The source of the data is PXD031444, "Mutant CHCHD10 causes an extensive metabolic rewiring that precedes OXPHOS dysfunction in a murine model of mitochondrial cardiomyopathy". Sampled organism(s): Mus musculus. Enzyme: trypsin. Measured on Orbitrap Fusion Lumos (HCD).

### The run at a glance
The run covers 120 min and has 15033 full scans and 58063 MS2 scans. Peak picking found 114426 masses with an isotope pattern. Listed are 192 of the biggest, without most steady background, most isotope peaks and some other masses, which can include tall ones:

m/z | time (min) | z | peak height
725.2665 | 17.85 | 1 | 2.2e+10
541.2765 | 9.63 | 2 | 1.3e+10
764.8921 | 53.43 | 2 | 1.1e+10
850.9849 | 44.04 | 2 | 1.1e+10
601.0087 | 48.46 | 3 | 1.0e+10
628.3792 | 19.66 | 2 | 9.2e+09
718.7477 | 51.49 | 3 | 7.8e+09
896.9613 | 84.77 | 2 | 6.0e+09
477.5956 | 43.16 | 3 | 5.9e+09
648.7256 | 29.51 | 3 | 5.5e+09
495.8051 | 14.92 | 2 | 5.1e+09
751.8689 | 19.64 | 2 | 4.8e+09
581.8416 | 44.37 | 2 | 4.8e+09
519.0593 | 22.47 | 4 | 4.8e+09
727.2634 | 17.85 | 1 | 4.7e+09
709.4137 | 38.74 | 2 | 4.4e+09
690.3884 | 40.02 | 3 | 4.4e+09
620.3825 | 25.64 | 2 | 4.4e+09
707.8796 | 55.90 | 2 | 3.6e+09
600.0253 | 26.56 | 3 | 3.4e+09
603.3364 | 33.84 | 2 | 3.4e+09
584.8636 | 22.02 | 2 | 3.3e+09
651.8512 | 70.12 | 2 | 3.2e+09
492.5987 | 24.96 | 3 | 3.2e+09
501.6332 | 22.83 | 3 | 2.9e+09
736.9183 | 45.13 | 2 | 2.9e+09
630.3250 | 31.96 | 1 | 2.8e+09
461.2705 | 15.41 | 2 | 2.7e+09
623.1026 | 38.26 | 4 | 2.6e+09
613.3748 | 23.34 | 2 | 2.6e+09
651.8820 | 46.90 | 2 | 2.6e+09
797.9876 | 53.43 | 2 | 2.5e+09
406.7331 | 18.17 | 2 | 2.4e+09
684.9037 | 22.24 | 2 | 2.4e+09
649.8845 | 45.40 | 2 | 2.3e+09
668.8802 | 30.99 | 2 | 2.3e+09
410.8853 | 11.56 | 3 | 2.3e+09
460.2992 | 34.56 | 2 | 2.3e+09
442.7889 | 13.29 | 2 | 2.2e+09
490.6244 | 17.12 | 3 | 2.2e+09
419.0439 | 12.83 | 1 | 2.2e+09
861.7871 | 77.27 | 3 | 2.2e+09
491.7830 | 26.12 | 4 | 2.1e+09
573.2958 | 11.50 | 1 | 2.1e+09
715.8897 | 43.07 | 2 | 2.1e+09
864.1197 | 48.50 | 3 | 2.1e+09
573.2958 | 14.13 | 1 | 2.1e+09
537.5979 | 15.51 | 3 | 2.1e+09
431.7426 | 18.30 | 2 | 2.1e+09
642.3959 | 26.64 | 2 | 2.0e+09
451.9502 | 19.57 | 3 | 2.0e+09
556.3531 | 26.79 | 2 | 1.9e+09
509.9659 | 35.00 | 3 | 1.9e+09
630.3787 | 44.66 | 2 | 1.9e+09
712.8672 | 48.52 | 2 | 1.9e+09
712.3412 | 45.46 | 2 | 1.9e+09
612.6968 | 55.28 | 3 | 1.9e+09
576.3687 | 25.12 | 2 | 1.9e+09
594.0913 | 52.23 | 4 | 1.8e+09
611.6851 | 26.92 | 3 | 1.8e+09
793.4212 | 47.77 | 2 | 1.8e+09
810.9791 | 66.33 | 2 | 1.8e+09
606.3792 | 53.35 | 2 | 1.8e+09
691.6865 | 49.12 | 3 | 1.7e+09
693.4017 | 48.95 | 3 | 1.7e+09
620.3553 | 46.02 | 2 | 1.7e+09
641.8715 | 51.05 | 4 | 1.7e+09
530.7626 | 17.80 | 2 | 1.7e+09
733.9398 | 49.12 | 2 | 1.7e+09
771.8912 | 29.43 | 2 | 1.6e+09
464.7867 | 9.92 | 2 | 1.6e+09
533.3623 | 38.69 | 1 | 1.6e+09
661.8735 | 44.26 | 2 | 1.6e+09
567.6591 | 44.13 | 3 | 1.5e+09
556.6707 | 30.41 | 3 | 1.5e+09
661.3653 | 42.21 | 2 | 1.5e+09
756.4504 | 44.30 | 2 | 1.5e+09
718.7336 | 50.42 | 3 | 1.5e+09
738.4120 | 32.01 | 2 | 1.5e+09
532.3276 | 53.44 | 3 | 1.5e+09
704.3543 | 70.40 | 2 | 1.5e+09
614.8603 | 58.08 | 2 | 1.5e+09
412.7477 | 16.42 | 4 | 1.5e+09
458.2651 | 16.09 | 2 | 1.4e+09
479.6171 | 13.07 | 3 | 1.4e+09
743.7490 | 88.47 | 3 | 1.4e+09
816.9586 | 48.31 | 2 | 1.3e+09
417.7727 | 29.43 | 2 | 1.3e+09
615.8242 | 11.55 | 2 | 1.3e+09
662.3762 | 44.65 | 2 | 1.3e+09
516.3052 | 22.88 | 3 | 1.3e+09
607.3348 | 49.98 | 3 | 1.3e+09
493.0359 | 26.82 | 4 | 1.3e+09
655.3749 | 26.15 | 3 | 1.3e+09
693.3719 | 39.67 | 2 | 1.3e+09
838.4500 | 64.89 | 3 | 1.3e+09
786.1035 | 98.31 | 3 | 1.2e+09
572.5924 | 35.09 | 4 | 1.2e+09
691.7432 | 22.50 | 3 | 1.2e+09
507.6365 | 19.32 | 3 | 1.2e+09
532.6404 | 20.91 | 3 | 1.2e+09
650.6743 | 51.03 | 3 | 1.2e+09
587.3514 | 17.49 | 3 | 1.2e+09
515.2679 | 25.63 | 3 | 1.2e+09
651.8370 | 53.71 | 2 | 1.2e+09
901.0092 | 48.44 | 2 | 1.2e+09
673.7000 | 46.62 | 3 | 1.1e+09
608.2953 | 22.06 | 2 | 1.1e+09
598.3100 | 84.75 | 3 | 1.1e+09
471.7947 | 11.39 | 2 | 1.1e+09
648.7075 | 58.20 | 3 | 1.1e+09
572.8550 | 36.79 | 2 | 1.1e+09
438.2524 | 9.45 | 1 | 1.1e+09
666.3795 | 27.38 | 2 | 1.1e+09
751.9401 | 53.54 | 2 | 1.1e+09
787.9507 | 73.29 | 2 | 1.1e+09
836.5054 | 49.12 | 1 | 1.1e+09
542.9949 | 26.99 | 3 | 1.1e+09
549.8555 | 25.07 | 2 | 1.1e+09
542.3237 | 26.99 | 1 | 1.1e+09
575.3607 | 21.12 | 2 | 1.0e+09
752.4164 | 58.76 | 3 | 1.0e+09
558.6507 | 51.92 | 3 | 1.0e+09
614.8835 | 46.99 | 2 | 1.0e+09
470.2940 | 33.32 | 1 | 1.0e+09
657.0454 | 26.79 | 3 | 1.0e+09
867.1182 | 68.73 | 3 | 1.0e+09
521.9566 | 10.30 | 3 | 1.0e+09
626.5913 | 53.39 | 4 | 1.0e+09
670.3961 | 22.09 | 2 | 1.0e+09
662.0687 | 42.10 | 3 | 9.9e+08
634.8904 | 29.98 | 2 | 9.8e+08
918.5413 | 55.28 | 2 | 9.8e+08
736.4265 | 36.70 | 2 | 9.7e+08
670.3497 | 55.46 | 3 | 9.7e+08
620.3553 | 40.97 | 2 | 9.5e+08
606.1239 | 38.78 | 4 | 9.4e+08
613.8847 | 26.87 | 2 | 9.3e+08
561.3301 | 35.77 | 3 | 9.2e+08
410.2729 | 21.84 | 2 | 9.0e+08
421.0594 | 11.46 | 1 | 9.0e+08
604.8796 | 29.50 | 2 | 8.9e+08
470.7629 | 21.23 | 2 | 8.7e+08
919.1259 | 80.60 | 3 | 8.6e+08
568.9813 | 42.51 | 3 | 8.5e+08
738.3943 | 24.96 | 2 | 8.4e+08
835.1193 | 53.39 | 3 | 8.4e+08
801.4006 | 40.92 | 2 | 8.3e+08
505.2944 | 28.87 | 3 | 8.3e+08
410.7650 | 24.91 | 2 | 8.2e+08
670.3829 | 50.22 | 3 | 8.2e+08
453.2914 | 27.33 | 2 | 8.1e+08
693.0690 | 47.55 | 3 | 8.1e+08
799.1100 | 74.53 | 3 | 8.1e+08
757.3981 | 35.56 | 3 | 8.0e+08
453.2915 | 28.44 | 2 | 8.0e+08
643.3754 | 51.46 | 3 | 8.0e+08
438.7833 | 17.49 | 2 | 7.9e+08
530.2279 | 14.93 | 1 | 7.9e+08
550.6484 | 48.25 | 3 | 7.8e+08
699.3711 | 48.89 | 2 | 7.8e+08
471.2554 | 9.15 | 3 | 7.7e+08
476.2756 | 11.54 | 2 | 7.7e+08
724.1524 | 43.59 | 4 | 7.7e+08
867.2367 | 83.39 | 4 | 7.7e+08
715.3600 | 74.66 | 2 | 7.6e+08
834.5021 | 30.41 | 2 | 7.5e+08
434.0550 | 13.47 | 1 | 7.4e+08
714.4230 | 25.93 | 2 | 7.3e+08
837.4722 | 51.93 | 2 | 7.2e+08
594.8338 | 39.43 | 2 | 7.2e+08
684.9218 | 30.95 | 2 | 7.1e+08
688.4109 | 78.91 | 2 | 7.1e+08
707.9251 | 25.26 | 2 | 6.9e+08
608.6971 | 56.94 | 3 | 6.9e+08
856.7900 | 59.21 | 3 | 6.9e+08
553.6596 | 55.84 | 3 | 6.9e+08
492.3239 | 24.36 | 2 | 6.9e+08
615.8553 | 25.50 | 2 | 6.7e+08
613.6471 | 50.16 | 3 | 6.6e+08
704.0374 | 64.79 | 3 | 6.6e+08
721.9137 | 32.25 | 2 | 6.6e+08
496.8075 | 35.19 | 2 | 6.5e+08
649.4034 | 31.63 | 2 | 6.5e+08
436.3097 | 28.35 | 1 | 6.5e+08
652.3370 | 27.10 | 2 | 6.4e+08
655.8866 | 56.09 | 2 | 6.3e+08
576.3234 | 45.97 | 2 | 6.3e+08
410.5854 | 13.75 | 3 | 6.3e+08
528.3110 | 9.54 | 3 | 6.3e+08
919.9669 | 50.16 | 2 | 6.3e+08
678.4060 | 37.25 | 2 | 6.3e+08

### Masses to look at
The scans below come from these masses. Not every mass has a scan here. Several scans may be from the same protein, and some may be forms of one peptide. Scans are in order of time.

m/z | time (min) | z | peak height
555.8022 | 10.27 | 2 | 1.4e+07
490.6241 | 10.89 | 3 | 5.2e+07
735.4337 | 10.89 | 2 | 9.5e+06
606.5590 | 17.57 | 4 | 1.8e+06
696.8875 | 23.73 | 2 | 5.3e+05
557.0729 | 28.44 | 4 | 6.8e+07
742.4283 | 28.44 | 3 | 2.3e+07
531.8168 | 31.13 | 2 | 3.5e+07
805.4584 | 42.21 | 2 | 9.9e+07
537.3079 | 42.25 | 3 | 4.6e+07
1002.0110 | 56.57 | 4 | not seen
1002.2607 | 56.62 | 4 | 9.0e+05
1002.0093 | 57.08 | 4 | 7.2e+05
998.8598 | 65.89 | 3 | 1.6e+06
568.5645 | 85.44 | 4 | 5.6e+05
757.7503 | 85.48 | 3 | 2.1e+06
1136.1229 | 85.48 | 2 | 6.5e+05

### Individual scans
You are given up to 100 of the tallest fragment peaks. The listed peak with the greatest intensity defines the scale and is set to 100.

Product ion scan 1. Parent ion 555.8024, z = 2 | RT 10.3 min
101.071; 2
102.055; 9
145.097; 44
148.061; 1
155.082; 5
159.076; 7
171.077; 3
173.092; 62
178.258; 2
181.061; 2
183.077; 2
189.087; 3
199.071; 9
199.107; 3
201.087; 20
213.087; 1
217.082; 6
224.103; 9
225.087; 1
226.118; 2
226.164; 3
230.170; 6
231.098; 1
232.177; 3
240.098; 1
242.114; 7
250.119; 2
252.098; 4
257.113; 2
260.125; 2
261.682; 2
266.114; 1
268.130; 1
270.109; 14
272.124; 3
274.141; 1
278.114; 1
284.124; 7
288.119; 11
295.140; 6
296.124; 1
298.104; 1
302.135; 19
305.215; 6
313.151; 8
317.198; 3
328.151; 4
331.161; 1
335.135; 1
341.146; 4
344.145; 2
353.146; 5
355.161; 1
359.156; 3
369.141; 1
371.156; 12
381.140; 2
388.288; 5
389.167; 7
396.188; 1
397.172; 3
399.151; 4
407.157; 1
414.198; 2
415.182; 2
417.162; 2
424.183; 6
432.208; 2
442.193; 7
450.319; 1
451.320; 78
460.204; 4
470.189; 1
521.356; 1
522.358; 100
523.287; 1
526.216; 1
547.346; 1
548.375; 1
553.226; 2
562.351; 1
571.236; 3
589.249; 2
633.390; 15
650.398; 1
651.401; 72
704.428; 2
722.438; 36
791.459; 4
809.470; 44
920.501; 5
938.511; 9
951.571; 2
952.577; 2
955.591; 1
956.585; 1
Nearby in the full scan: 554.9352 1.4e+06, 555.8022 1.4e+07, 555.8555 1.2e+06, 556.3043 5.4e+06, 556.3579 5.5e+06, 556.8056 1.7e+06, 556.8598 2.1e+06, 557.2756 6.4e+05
Call: TAESAEAK(+304.21)
Conf.: 99%
Ions assigned: imm(E) 102.055, a2 145.097, b2-H2O 155.082, internal-SA 159.076, b2 173.092, internal-AE-H2O 183.077, internal-ES-CO 189.087, internal-ES-H2O 199.071, internal-AE 201.087, internal-ES 217.082, internal-AES-H2O 270.109, internal-AEA 272.124, a3 274.141, b3-H2O 284.124, internal-AES 288.119, b3 302.135, intact tag 305.215, internal-AESA 359.156, b4-H2O 371.156, b4 389.167, internal-ESAE 417.162, a5 432.208, b5-H2O 442.193, y1 451.320, b5 460.204, y2 522.358, b6-H2O 571.236, b6 589.249, y3-H2O 633.390, y3 651.401, y4-H2O 704.428, y4 722.438, y5-H2O 791.459, y5 809.470, y6-H2O 920.501, y6 938.511

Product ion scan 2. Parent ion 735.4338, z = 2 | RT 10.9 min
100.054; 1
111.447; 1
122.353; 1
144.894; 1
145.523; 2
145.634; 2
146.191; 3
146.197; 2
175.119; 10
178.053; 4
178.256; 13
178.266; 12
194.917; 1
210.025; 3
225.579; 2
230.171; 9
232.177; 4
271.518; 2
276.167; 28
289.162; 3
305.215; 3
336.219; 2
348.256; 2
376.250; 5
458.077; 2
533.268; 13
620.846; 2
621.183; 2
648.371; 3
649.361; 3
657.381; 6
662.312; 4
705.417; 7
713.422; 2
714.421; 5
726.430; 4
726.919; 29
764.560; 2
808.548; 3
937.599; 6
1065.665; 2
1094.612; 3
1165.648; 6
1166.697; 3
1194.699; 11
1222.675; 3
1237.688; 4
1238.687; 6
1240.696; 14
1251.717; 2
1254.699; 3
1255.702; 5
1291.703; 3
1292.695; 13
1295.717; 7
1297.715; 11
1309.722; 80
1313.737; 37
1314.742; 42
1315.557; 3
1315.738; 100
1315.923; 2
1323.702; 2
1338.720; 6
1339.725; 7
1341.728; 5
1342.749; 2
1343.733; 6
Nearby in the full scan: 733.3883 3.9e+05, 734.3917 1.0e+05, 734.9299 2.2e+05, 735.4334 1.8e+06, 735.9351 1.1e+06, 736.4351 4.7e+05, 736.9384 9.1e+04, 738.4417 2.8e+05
Call: (+304.21)-AK(+304.21)EQETR
Conf.: 98%
Ions assigned: y1 175.119, y2 276.167, intact tag 305.215, a1 348.256, b1 376.250, y4 533.268, b6^2+ 648.371, y5 662.312, parent-H2O^2+ 726.430, parent-NH3^2+ 726.919, b2 808.548, b3 937.599, b4 1065.665, y6 1094.612, a5 1166.697, b5 1194.699

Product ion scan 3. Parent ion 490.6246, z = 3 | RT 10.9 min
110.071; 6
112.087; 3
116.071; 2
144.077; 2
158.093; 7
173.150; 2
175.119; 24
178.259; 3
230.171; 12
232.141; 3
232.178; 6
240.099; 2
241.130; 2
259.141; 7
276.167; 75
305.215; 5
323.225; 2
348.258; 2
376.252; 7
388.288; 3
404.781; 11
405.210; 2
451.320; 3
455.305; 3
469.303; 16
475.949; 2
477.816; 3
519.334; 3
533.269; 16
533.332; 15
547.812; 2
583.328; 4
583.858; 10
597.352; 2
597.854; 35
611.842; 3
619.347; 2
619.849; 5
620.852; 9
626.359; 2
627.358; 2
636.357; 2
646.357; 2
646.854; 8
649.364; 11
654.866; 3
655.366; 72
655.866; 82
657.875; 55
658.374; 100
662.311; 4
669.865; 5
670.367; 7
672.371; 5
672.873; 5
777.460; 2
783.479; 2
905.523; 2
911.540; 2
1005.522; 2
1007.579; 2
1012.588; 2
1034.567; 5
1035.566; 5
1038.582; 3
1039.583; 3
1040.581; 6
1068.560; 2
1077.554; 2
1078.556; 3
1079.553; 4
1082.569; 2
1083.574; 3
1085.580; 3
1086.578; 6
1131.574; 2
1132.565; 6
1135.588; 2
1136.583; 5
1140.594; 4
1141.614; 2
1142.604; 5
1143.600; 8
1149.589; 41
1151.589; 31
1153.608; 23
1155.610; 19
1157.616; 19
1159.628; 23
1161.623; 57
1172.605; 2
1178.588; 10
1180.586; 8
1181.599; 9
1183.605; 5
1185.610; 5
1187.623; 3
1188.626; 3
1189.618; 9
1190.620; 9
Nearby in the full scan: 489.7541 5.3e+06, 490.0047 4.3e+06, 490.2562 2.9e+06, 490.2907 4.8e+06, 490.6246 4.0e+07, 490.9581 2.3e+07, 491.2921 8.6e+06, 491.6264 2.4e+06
Same neutral mass as scan 2, in a different charge state and at about the same time. Recurring here: that scan's b1, y1, y2, y4 and y5.
Call: (+304.21)-AK(+304.21)EQETR
Conf.: 99%
Ions assigned: imm(R-NH3) 112.087, y1-NH3 158.093, y1 175.119, y2-NH3 259.141, y2 276.167, intact tag 305.215, a1 348.258, b1 376.252, b2^2+ 404.781, y3 405.210, b3^2+ 469.303, y4 533.269, b4^2+ 533.332, y6^2+ 547.812, b5^2+ 597.854, y5 662.311

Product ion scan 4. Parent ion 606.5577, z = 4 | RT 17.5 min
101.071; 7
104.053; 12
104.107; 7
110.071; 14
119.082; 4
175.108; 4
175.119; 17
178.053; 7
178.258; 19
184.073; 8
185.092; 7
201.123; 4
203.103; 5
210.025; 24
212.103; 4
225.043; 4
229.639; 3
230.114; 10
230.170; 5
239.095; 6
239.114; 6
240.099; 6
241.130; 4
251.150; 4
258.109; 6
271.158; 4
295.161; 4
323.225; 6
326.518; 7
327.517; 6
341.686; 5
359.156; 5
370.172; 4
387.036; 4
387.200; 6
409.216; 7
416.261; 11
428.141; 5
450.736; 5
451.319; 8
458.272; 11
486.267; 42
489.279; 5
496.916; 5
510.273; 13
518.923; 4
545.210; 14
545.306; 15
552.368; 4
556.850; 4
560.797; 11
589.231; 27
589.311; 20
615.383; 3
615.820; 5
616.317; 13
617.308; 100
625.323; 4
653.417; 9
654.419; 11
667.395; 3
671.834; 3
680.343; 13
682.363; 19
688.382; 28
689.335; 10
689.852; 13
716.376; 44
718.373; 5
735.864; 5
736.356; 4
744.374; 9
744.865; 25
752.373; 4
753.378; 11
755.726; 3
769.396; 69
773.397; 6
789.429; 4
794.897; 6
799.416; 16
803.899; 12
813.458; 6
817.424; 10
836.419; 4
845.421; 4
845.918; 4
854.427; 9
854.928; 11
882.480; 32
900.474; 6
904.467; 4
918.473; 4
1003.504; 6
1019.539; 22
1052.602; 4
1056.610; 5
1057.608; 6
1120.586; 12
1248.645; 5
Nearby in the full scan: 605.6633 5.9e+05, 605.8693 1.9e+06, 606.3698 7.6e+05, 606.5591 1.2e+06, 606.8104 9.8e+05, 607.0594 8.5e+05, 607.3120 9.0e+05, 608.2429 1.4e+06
Call: TREVMVTTQEQTHISHEQIR
Conf.: 99%
Ions assigned: imm(Q) 101.071, imm(M) 104.053, imm(H) 110.071, internal-TT-CO 175.108, y1 175.119, internal-TT-H2O 185.092, internal-VT 201.123, internal-TT 203.103, internal-TQ-H2O 212.103, internal-TQ 230.114, internal-TH 239.114, internal-QE-H2O 240.099, b2-NH3 241.130, internal-HI 251.150, internal-QE 258.109, y5^2+ 341.686, internal-TQE 359.156, b3-NH3 370.172, b3 387.200, b7^2+ 409.216, y3 416.261, b8-H2O^2+ 450.736, a4 458.272, b4 486.267, y8^2+ 510.273, y4 545.306, y9^2+ 560.797, a5 589.311, y10-H2O^2+ 615.820, y10-NH3^2+ 616.317, b5 617.308, y11-H2O^2+ 680.343, y5 682.363, a6 688.382, b6 716.376, y12-H2O^2+ 744.374, y12-NH3^2+ 744.865, y6-NH3 752.373, y12^2+ 753.378, y6 769.396, a7 789.429, y13-H2O^2+ 794.897, b7-H2O 799.416, y13^2+ 803.899, b7 817.424, y14-H2O^2+ 845.421, y14-NH3^2+ 845.918, y14^2+ 854.427, y14^2+ 13C 854.928, y7 882.480, b8 918.473, y8 1019.539, y9 1120.586, y10 1248.645

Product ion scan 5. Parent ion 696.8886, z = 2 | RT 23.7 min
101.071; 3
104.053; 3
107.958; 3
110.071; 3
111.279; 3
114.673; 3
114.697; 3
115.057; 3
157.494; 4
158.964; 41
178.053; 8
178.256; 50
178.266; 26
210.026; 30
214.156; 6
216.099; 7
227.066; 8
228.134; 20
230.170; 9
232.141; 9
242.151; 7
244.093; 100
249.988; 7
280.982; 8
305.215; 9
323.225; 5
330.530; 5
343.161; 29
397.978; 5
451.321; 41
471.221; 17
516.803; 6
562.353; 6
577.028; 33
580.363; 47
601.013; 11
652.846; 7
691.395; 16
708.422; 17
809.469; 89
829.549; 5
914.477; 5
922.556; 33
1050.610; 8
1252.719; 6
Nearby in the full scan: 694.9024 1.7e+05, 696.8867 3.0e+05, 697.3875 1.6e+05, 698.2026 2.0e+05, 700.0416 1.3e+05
Call: DQVQITQEK(+304.21)
Conf.: 99%
Ions assigned: imm(Q) 101.071, internal-QI-CO 214.156, a2 216.099, b2-NH3 227.066, internal-QV 228.134, internal-QI 242.151, b2 244.093, intact tag 305.215, b3 343.161, y1 451.321, b4 471.221, y6-H2O^2+ 516.803, y2-H2O 562.353, y2 580.363, y3-NH3 691.395, y3 708.422, y4 809.469, y5 922.556, y6 1050.610

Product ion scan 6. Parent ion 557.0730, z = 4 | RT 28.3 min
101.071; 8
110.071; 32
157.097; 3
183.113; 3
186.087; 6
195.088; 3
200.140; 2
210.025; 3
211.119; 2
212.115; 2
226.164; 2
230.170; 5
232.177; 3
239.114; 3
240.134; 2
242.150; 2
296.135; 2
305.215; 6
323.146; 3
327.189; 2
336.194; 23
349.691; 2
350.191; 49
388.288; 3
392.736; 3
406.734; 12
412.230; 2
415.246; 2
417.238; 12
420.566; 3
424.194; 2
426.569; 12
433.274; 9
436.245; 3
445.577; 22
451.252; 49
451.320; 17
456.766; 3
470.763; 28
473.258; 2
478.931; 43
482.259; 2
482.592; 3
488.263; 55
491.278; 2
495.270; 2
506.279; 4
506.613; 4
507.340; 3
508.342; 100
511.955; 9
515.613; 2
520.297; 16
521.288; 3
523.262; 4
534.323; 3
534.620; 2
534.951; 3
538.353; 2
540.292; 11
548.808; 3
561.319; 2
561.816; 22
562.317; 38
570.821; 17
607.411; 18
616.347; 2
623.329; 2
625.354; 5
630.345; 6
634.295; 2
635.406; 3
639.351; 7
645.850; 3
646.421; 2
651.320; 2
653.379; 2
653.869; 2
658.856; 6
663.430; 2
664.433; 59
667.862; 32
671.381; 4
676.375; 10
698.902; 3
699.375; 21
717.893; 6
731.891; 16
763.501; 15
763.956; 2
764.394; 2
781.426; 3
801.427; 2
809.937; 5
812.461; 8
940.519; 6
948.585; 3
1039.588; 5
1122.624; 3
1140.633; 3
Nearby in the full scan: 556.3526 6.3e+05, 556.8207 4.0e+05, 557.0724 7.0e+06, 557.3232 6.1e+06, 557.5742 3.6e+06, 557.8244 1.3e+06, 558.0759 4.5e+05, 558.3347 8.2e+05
Call: (+304.21)-QEHIQVTHGQVGVGK(+304.21)
Conf.: 99%
Ions assigned: imm(Q) 101.071, imm(H) 110.071, internal-VG 157.097, internal-GQ 186.087, internal-HG 195.088, internal-TH-CO 211.119, y1^2+ 226.164, internal-TH 239.114, internal-IQ 242.150, internal-THG 296.135, intact tag 305.215, internal-HGQ 323.146, b3^2+ 350.191, b4^2+ 406.734, internal-THGQ 424.194, b8^3+ 426.569, b1 433.274, b9^3+ 445.577, y1 451.320, b5^2+ 470.763, b10^3+ 488.263, y2 508.342, b6^2+ 520.297, b11^3+ 521.288, a2 534.323, b12^3+ 540.292, b7-H2O^2+ 561.816, b2 562.317, b7^2+ 570.821, y3 607.411, b8-H2O^2+ 630.345, b8^2+ 639.351, y4-H2O 646.421, b9-H2O^2+ 658.856, y4 664.433, b9^2+ 667.862, a3 671.381, y11-NH3^2+ 698.902, b3 699.375, b10^2+ 731.891, y5 763.501, y12^2+ 763.956, b11^2+ 781.426, b12-NH3^2+ 801.427, b12^2+ 809.937, b4 812.461, b5 940.519, y7 948.585, b6 1039.588, b7-H2O 1122.624, b7 1140.633

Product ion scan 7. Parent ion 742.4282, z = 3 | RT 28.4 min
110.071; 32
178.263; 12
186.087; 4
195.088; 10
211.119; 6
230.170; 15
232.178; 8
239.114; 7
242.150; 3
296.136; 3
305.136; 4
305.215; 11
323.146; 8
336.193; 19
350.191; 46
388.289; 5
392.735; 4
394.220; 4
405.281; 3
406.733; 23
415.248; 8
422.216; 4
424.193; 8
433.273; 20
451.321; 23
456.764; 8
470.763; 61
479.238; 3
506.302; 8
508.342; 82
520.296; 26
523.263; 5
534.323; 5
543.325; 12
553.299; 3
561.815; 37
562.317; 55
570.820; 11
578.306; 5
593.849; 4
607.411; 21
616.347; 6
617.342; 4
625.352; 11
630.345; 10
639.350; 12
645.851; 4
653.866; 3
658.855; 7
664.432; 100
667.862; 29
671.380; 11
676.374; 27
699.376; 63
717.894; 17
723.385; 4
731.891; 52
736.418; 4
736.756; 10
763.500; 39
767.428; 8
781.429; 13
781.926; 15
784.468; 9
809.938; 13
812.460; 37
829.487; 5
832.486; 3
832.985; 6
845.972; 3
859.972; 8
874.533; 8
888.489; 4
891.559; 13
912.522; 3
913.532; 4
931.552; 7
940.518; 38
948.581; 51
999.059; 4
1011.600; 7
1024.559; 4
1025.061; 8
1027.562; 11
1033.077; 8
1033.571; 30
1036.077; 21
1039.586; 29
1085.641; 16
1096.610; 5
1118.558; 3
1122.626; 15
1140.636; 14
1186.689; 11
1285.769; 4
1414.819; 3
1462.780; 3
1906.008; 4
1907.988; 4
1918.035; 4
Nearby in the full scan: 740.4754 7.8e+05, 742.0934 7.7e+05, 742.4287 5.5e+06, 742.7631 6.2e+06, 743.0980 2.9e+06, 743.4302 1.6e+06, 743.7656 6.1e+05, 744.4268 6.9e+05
Same neutral mass as scan 6, in a different charge state and at about the same time. Recurring here: that scan's b11^2+, b12^2+, y1, y2, y3, y4, y5 and y7.
Call: (+304.21)-QEHIQVTHGQVGVGK(+304.21)
Conf.: 99%
Ions assigned: imm(H) 110.071, internal-GQ 186.087, internal-HG 195.088, internal-TH-CO 211.119, internal-TH 239.114, internal-IQ 242.150, internal-THG 296.136, intact tag 305.215, internal-HGQ 323.146, b3^2+ 350.191, a1 405.281, b4^2+ 406.733, internal-HGQV 422.216, internal-THGQ 424.193, b1 433.273, y1 451.321, b5^2+ 470.763, y2 508.342, b6^2+ 520.296, a2 534.323, y8^2+ 543.325, b7-H2O^2+ 561.815, b2 562.317, b7^2+ 570.820, y9^2+ 593.849, y3 607.411, b8-H2O^2+ 630.345, b8^2+ 639.350, b9-H2O^2+ 658.855, y4 664.432, b9^2+ 667.862, a3 671.380, b3 699.376, b10^2+ 731.891, parent-H2O^3+ 736.418, parent-NH3^3+ 736.756, y5 763.500, b11^2+ 781.429, b11^2+ 13C 781.926, a4 784.468, b12^2+ 809.938, b4 812.460, y13^2+ 832.486, y13^2+ 13C 832.985, y6-NH3 874.533, y14-NH3^2+ 888.489, y6 891.559, a5 912.522, y7-NH3 931.552, b5 940.518, y7 948.581, b6 1039.586, y8 1085.641, b7-H2O 1122.626, b7 1140.636, y9 1186.689, y10 1285.769, b10 1462.780

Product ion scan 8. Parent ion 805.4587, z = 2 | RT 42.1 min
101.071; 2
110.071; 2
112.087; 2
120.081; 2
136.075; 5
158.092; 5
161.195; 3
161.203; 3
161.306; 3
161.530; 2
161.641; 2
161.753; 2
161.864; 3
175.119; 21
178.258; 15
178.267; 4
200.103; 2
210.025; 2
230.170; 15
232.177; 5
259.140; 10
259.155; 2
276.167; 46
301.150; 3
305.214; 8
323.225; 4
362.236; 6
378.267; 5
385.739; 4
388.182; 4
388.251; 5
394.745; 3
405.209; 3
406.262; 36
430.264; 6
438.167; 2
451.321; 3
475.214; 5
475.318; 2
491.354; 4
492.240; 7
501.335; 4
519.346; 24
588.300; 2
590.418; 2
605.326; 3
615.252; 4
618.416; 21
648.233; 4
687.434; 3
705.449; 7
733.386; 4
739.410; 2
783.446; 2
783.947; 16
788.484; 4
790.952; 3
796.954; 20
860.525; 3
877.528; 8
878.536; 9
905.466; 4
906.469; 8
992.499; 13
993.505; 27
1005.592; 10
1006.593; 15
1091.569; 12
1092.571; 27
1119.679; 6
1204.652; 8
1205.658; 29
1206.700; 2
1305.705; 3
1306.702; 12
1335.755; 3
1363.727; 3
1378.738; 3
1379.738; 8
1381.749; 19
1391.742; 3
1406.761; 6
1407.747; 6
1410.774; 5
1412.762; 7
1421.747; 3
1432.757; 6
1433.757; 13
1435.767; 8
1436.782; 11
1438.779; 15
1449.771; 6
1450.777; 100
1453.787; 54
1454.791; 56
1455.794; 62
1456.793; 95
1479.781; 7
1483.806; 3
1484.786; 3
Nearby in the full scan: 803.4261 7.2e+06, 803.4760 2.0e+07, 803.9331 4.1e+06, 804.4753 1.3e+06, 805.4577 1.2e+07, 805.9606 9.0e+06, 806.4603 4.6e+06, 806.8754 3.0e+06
Call: (+304.21)-TIVSTAQISETR
Conf.: 99%
Ions assigned: imm(Q) 101.071, imm(R-NH3) 112.087, y1-NH3 158.092, y1 175.119, y2-NH3 259.140, y2 276.167, internal-TAQ 301.150, intact tag 305.214, a1 378.267, y3-NH3 388.182, y3 405.209, b1 406.262, y4-NH3 475.214, a2 491.354, y4 492.240, b2-H2O 501.335, b2 519.346, y5-NH3 588.300, a3 590.418, y5 605.326, b3 618.416, b4-H2O 687.434, b4 705.449, y6 733.386, b5-H2O 788.484, b6 877.528, y8 905.466, y9 992.499, b7 1005.592, y10 1091.569, y11 1204.652

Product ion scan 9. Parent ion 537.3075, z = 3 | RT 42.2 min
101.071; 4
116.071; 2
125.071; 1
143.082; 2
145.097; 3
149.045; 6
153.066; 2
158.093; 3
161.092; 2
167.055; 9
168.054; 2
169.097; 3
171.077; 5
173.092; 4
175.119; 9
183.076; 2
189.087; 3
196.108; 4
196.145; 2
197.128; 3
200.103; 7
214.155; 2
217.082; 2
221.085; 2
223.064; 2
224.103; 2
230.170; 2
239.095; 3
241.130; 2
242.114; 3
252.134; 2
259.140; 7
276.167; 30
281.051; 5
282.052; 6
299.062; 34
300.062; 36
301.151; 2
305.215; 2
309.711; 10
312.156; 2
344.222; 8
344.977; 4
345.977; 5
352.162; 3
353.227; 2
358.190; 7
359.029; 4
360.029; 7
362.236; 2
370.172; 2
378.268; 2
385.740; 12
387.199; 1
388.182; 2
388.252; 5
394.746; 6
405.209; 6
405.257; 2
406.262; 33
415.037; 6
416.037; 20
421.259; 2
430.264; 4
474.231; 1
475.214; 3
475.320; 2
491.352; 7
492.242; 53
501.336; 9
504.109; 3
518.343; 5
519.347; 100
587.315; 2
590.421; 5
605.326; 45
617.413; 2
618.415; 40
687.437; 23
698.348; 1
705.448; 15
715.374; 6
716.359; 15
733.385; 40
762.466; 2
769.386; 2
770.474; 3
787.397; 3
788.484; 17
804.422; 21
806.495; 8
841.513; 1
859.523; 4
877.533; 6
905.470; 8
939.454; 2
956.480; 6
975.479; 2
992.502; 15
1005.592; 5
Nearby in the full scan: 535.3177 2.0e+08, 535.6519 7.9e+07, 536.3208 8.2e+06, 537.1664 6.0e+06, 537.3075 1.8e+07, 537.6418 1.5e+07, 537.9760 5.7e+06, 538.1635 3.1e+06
The same neutral mass as scan 8, at another charge and at about the same time. Recurring here: that scan's y1, y2, y3, y4, y5, y6, y8 and y9.
Call: (+304.21)-TIVSTAQISETR
Conf.: 99%
Ions assigned: imm(Q) 101.071, internal-TA-CO 145.097, y1-NH3 158.093, internal-ST-CO 161.092, internal-ST-H2O 171.077, internal-TA 173.092, y1 175.119, internal-ST 189.087, internal-AQ 200.103, internal-SE 217.082, y2-NH3 259.140, y2 276.167, internal-TAQ 301.151, intact tag 305.215, y6-H2O^2+ 358.190, a1 378.268, y3-H2O 387.199, y3-NH3 388.182, y3 405.209, b1 406.262, y4-H2O 474.231, y4-NH3 475.214, a2 491.352, y4 492.242, b2-H2O 501.336, b2 519.347, y5-H2O 587.315, a3 590.421, y5 605.326, b3 618.415, b4-H2O 687.437, b4 705.448, y6-H2O 715.374, y6-NH3 716.359, y6 733.385, y7-NH3 787.397, b5-H2O 788.484, y7 804.422, b5 806.495, b6-H2O 859.523, b6 877.533, y8 905.470, y9-NH3 975.479, y9 992.502, b7 1005.592

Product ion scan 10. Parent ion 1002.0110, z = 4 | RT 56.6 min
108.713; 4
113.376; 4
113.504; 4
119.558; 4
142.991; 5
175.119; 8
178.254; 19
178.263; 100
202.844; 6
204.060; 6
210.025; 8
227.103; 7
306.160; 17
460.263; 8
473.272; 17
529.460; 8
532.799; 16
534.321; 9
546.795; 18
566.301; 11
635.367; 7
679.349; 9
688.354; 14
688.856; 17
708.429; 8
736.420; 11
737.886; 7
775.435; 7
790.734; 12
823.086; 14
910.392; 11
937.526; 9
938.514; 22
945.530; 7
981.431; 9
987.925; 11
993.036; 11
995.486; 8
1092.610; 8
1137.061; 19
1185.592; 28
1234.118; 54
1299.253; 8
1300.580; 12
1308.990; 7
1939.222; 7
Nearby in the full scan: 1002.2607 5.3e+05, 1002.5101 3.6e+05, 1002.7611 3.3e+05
Call: (+304.21)-TQTTTM(+15.99)ATGPEVPPPWK(+304.21)QEGYVASSTEAEMR
Conf.: 90%
Ions assigned: y1 175.119, y2 306.160, b2 534.321, b3 635.367, b4 736.420, y18^3+ 790.734, y19^3+ 823.086, y8 910.392, y9 981.431, y15^2+ 995.486, y17^2+ 1137.061, y18^2+ 1185.592, y19^2+ 1234.118, y12 1300.580

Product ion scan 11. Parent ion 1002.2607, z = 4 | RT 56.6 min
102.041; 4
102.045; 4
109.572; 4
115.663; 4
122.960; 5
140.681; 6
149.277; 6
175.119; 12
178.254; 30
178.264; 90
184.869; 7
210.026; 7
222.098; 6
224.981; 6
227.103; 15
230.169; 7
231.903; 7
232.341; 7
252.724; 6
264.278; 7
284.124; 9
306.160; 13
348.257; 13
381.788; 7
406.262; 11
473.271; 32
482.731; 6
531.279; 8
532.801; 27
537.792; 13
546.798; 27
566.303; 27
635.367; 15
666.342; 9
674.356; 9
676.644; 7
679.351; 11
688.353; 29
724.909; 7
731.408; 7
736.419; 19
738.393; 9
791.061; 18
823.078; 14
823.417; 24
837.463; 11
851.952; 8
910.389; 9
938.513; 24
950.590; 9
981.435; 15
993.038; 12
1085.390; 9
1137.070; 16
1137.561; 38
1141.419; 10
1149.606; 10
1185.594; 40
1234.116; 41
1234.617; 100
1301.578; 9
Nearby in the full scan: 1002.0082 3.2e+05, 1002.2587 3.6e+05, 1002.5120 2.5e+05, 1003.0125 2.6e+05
Call: (+304.21)-TQTTTM(+15.99)ATGPEVPPPWK(+304.21)QEGYVASSTEAEMR isolated at M+1
Conf.: 85%
Next best: something else [15%]
Ions assigned: y1 175.119, internal-GPE 284.124, y2 306.160, b1 406.262, b3 635.367, b4 736.419, y19^3+ 823.078, y19^3+ 13C 823.417, b5 837.463, y8 910.389, y9 981.435, y17^2+ 1137.070, b9-CH4SO 1149.606, y18^2+ 1185.594, y19^2+ 1234.116, y19^2+ 13C 1234.617

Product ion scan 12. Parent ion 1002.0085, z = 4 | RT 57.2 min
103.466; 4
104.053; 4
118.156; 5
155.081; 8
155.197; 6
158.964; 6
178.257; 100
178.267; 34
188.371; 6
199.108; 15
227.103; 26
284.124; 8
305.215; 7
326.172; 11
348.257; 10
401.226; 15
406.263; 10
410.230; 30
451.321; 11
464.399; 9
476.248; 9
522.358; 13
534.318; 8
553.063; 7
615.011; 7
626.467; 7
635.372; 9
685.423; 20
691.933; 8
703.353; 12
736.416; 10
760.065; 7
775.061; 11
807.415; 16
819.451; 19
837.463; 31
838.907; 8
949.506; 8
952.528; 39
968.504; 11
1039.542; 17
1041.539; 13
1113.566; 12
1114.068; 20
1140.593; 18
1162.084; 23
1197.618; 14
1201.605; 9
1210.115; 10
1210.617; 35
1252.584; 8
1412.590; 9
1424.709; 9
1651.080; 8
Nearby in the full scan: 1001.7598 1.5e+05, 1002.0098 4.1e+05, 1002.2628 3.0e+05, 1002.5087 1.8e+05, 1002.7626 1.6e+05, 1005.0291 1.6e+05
Same precursor as scan 10. A modification may sit on another residue here, which would move the fragments between the two sites. Shared peaks include that scan's b2, b3 and b4.
Call: (+304.21)-TQTTTMATGPEVPPPWK(+304.21)QEGYVASSTEAEM(+15.99)R
Conf.: 90%
Ions assigned: imm(M) 104.053, internal-GPE 284.124, intact tag 305.215, internal-PEV 326.172, b1 406.263, b2 534.318, b3 635.372, b4 736.416, b5-H2O 819.451, b5 837.463, b6 968.504, b7 1039.542, b8 1140.593, b9 1197.618, y12-CH4SO 1252.584, y23-NH3^2+ 1424.709

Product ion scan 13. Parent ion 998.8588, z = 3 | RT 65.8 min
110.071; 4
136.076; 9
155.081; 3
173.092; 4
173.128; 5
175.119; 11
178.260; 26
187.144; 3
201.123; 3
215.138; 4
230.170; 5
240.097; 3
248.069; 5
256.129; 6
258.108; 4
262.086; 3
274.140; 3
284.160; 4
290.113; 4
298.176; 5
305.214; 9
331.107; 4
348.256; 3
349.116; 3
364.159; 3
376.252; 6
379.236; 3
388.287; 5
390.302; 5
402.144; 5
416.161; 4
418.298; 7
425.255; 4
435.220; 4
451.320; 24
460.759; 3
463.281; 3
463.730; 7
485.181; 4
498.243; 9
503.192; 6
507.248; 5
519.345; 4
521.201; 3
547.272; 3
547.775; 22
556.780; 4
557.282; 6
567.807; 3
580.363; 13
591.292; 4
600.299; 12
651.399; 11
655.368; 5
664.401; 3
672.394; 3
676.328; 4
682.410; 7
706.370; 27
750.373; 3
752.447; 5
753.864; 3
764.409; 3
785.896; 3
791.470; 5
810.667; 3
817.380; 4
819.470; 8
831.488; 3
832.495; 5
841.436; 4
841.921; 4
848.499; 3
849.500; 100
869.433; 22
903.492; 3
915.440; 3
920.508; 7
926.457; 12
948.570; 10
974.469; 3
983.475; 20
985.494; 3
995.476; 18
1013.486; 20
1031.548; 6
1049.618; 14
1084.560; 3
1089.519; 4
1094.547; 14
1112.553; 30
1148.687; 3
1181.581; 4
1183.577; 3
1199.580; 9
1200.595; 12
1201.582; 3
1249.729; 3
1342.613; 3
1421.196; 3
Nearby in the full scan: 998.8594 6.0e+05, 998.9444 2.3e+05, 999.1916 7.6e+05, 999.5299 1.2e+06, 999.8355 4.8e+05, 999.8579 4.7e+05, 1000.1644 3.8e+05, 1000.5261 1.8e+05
Call: (+304.21)-ASNEYGSVSC(+57.02)TATLTVTVPTAEK(+304.21)
Conf.: 99%
Ions assigned: imm(Y) 136.076, internal-TA-H2O 155.081, internal-TA 173.092, internal-TV-CO 173.128, internal-TL-CO 187.144, internal-TV 201.123, internal-TL 215.138, internal-SC(+57.02) 248.069, internal-SVS-H2O 256.129, internal-C(+57.02)T 262.086, internal-SVS 274.140, internal-TVP 298.176, intact tag 305.214, internal-SC(+57.02)T-H2O 331.107, a1 348.256, internal-SC(+57.02)T 349.116, b1 376.252, y5^2+ 425.255, y1 451.320, b2 463.281, y2 580.363, y3 651.399, b4 706.370, y4 752.447, y5-H2O 831.488, a5 841.436, y5 849.500, b5 869.433, b6 926.457, y6 948.570, a7 985.494, b7-H2O 995.476, b7 1013.486, y7 1049.618, a8 1084.560, b8-H2O 1094.547, b8 1112.553, y8 1148.687, b9-H2O 1181.581, b9 1199.580, y9 1249.729

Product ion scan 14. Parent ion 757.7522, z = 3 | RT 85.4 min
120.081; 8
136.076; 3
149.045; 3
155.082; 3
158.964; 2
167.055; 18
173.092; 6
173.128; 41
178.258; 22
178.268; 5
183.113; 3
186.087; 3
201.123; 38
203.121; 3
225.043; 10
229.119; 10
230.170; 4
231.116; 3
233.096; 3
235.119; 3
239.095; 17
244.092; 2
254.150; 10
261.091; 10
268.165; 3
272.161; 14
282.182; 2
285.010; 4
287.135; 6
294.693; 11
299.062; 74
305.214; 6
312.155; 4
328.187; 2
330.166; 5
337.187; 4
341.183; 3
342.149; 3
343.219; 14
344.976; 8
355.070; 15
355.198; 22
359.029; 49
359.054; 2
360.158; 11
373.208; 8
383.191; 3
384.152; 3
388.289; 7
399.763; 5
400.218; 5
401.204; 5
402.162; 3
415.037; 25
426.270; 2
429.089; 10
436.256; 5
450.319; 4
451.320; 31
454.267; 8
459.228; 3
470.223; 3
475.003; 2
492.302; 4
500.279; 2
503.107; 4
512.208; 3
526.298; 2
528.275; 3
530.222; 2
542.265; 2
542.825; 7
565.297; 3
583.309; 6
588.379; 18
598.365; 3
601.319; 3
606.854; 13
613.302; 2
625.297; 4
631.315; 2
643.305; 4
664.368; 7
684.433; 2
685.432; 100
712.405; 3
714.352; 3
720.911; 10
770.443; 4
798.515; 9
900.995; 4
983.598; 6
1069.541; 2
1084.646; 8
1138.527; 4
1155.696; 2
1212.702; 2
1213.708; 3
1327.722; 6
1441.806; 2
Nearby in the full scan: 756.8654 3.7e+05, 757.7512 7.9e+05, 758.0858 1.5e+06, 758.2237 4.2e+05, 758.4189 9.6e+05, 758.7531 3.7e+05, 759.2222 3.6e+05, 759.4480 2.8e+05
Call: SIATVEMVIDGATGQLPHK(+304.21)
Conf.: 99%
Ions assigned: internal-AT-H2O 155.082, internal-AT 173.092, a2 173.128, b2-H2O 183.113, internal-GQ 186.087, b2 201.123, internal-MV-CO 203.121, internal-VE 229.119, internal-MV 231.116, internal-EM-CO 233.096, internal-PH 235.119, internal-DGA 244.092, b3-H2O 254.150, internal-EM 261.091, b3 272.161, internal-TGQ 287.135, y2^2+ 294.693, intact tag 305.214, internal-TVE-H2O 312.155, internal-VID 328.187, internal-TVE 330.166, internal-VEM-H2O 342.149, y3^2+ 343.219, b4-H2O 355.198, internal-VEM 360.158, b4 373.208, y4^2+ 399.763, internal-TGQL 400.218, internal-ATVE 401.204, y1 451.320, b5-H2O 454.267, internal-VEMV 459.228, y6^2+ 492.302, y7^2+ 542.825, b6-H2O 583.309, y2 588.379, b6 601.319, y9^2+ 606.854, y10^2+ 664.368, y3 685.432, b7-H2O 714.352, y11^2+ 720.911, y12^2+ 770.443, y4 798.515, y6 983.598, y7 1084.646, y9 1212.702, y9 13C 1213.708, y10 1327.722

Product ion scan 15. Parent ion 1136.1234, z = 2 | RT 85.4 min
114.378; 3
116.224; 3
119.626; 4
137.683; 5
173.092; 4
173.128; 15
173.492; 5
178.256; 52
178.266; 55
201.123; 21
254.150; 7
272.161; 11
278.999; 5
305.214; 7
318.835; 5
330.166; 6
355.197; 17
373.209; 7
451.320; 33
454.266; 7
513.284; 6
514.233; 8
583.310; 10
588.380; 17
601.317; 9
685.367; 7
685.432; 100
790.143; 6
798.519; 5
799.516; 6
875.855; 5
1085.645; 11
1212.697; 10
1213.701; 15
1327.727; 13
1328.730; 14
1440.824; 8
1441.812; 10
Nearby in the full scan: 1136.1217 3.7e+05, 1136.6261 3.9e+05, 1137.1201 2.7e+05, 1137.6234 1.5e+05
Same neutral mass as scan 14, in a different charge state and at about the same time. Shared peaks include that scan's b4, b6, y1, y2, y3, y4, y9 and y10.
Call: SIATVEMVIDGATGQLPHK(+304.21)
Conf.: 99%
Ions assigned: internal-AT 173.092, a2 173.128, b2 201.123, b3-H2O 254.150, b3 272.161, intact tag 305.214, internal-TVE 330.166, b4-H2O 355.197, b4 373.209, y1 451.320, b5-H2O 454.266, b6-H2O 583.310, y2 588.380, b6 601.317, y3 685.432, y4 798.519, y9 1212.697, y10 1327.727, y10 13C 1328.730, y11 1440.824

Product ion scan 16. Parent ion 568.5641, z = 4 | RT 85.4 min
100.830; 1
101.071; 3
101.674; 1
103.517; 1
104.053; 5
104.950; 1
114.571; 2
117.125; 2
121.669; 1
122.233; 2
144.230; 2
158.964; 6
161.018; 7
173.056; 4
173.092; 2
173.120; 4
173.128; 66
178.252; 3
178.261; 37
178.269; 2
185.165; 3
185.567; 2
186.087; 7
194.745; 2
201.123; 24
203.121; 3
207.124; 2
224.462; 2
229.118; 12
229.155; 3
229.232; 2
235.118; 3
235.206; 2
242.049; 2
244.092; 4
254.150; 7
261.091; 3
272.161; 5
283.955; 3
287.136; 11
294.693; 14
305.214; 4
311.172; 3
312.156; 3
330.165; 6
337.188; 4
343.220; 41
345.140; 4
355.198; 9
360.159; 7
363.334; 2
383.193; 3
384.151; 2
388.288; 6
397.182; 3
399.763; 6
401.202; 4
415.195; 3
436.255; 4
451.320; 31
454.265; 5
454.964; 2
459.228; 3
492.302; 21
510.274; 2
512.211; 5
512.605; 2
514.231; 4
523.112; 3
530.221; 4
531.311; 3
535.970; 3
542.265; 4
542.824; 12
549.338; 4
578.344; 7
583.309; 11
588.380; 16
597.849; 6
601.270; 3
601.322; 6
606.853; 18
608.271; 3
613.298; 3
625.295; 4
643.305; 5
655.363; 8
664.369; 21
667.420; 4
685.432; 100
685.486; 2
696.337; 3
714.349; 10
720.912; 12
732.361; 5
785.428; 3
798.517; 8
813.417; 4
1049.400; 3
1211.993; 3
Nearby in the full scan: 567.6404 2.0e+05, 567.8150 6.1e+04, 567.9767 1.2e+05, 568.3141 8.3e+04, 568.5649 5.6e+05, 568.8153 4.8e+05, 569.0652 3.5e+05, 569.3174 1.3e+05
The same neutral mass as scan 15, at another charge and at about the same time. The peaks in common include scan 15's b2, b3, b6, y1, y2, y3 and y4.
Call: SIATVEMVIDGATGQLPHK(+304.21)
Conf.: 99%
Ions assigned: imm(Q) 101.071, imm(M) 104.053, internal-DG 173.056, internal-AT 173.092, a2 173.128, internal-GQ 186.087, b2 201.123, internal-PH-CO 207.124, internal-VE 229.118, internal-PH 235.118, internal-DGA 244.092, b3-H2O 254.150, internal-EM 261.091, b3 272.161, internal-TGQ 287.136, y2^2+ 294.693, intact tag 305.214, internal-TVE-H2O 312.156, internal-TVE 330.165, y3^2+ 343.220, internal-DGAT 345.140, b4-H2O 355.198, internal-VEM 360.159, y4^2+ 399.763, internal-ATVE 401.202, y1 451.320, b5-H2O 454.265, internal-VEMV 459.228, y6^2+ 492.302, y7^2+ 542.824, y8^2+ 578.344, b6-H2O 583.309, y2 588.380, y9-H2O^2+ 597.849, b6 601.322, y9^2+ 606.853, y10-H2O^2+ 655.363, y10^2+ 664.369, y3-H2O 667.420, y3 685.432, b7-H2O 714.349, y11^2+ 720.912, b7 732.361, y4 798.517, b8-H2O 813.417

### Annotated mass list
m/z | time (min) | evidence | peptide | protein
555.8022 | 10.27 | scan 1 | TAESAEAK(+304.21) | a variant or close relative of Ttn
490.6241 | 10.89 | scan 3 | (+304.21)-AK(+304.21)EQETR | Ttn
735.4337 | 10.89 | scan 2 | (+304.21)-AK(+304.21)EQETR | Ttn
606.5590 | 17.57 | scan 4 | TREVMVTTQEQTHISHEQIR | Ttn
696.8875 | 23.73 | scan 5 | DQVQITQEK(+304.21) | Ttn
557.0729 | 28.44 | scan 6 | (+304.21)-QEHIQVTHGQVGVGK(+304.21) | Ttn
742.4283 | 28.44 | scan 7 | (+304.21)-QEHIQVTHGQVGVGK(+304.21) | Ttn
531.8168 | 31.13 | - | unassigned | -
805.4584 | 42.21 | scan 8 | (+304.21)-TIVSTAQISETR | Ttn
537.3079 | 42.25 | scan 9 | (+304.21)-TIVSTAQISETR | Ttn
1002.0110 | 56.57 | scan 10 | (+304.21)-TQTTTM(+15.99)ATGPEVPPPWK(+304.21)QEGYVASSTEAEMR | Ttn
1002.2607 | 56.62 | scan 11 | (+304.21)-TQTTTM(+15.99)ATGPEVPPPWK(+304.21)QEGYVASSTEAEMR isolated at M+1 | Ttn
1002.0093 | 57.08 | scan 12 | (+304.21)-TQTTTMATGPEVPPPWK(+304.21)QEGYVASSTEAEM(+15.99)R | Ttn
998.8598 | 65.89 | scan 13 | (+304.21)-ASNEYGSVSC(+57.02)TATLTVTVPTAEK(+304.21) | a variant or close relative of Ttn
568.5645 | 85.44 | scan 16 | SIATVEMVIDGATGQLPHK(+304.21) | Ttn
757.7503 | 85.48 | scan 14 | SIATVEMVIDGATGQLPHK(+304.21) | Ttn
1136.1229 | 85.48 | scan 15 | SIATVEMVIDGATGQLPHK(+304.21) | Ttn

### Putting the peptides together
- Scans 1, 2, 3, 4, 5, 6, 7, 8, 9, 10, 11, 12, 13, 14, 15 and 16: 9 peptides of Titin (Ttn, A2ASS6) or of its close relatives.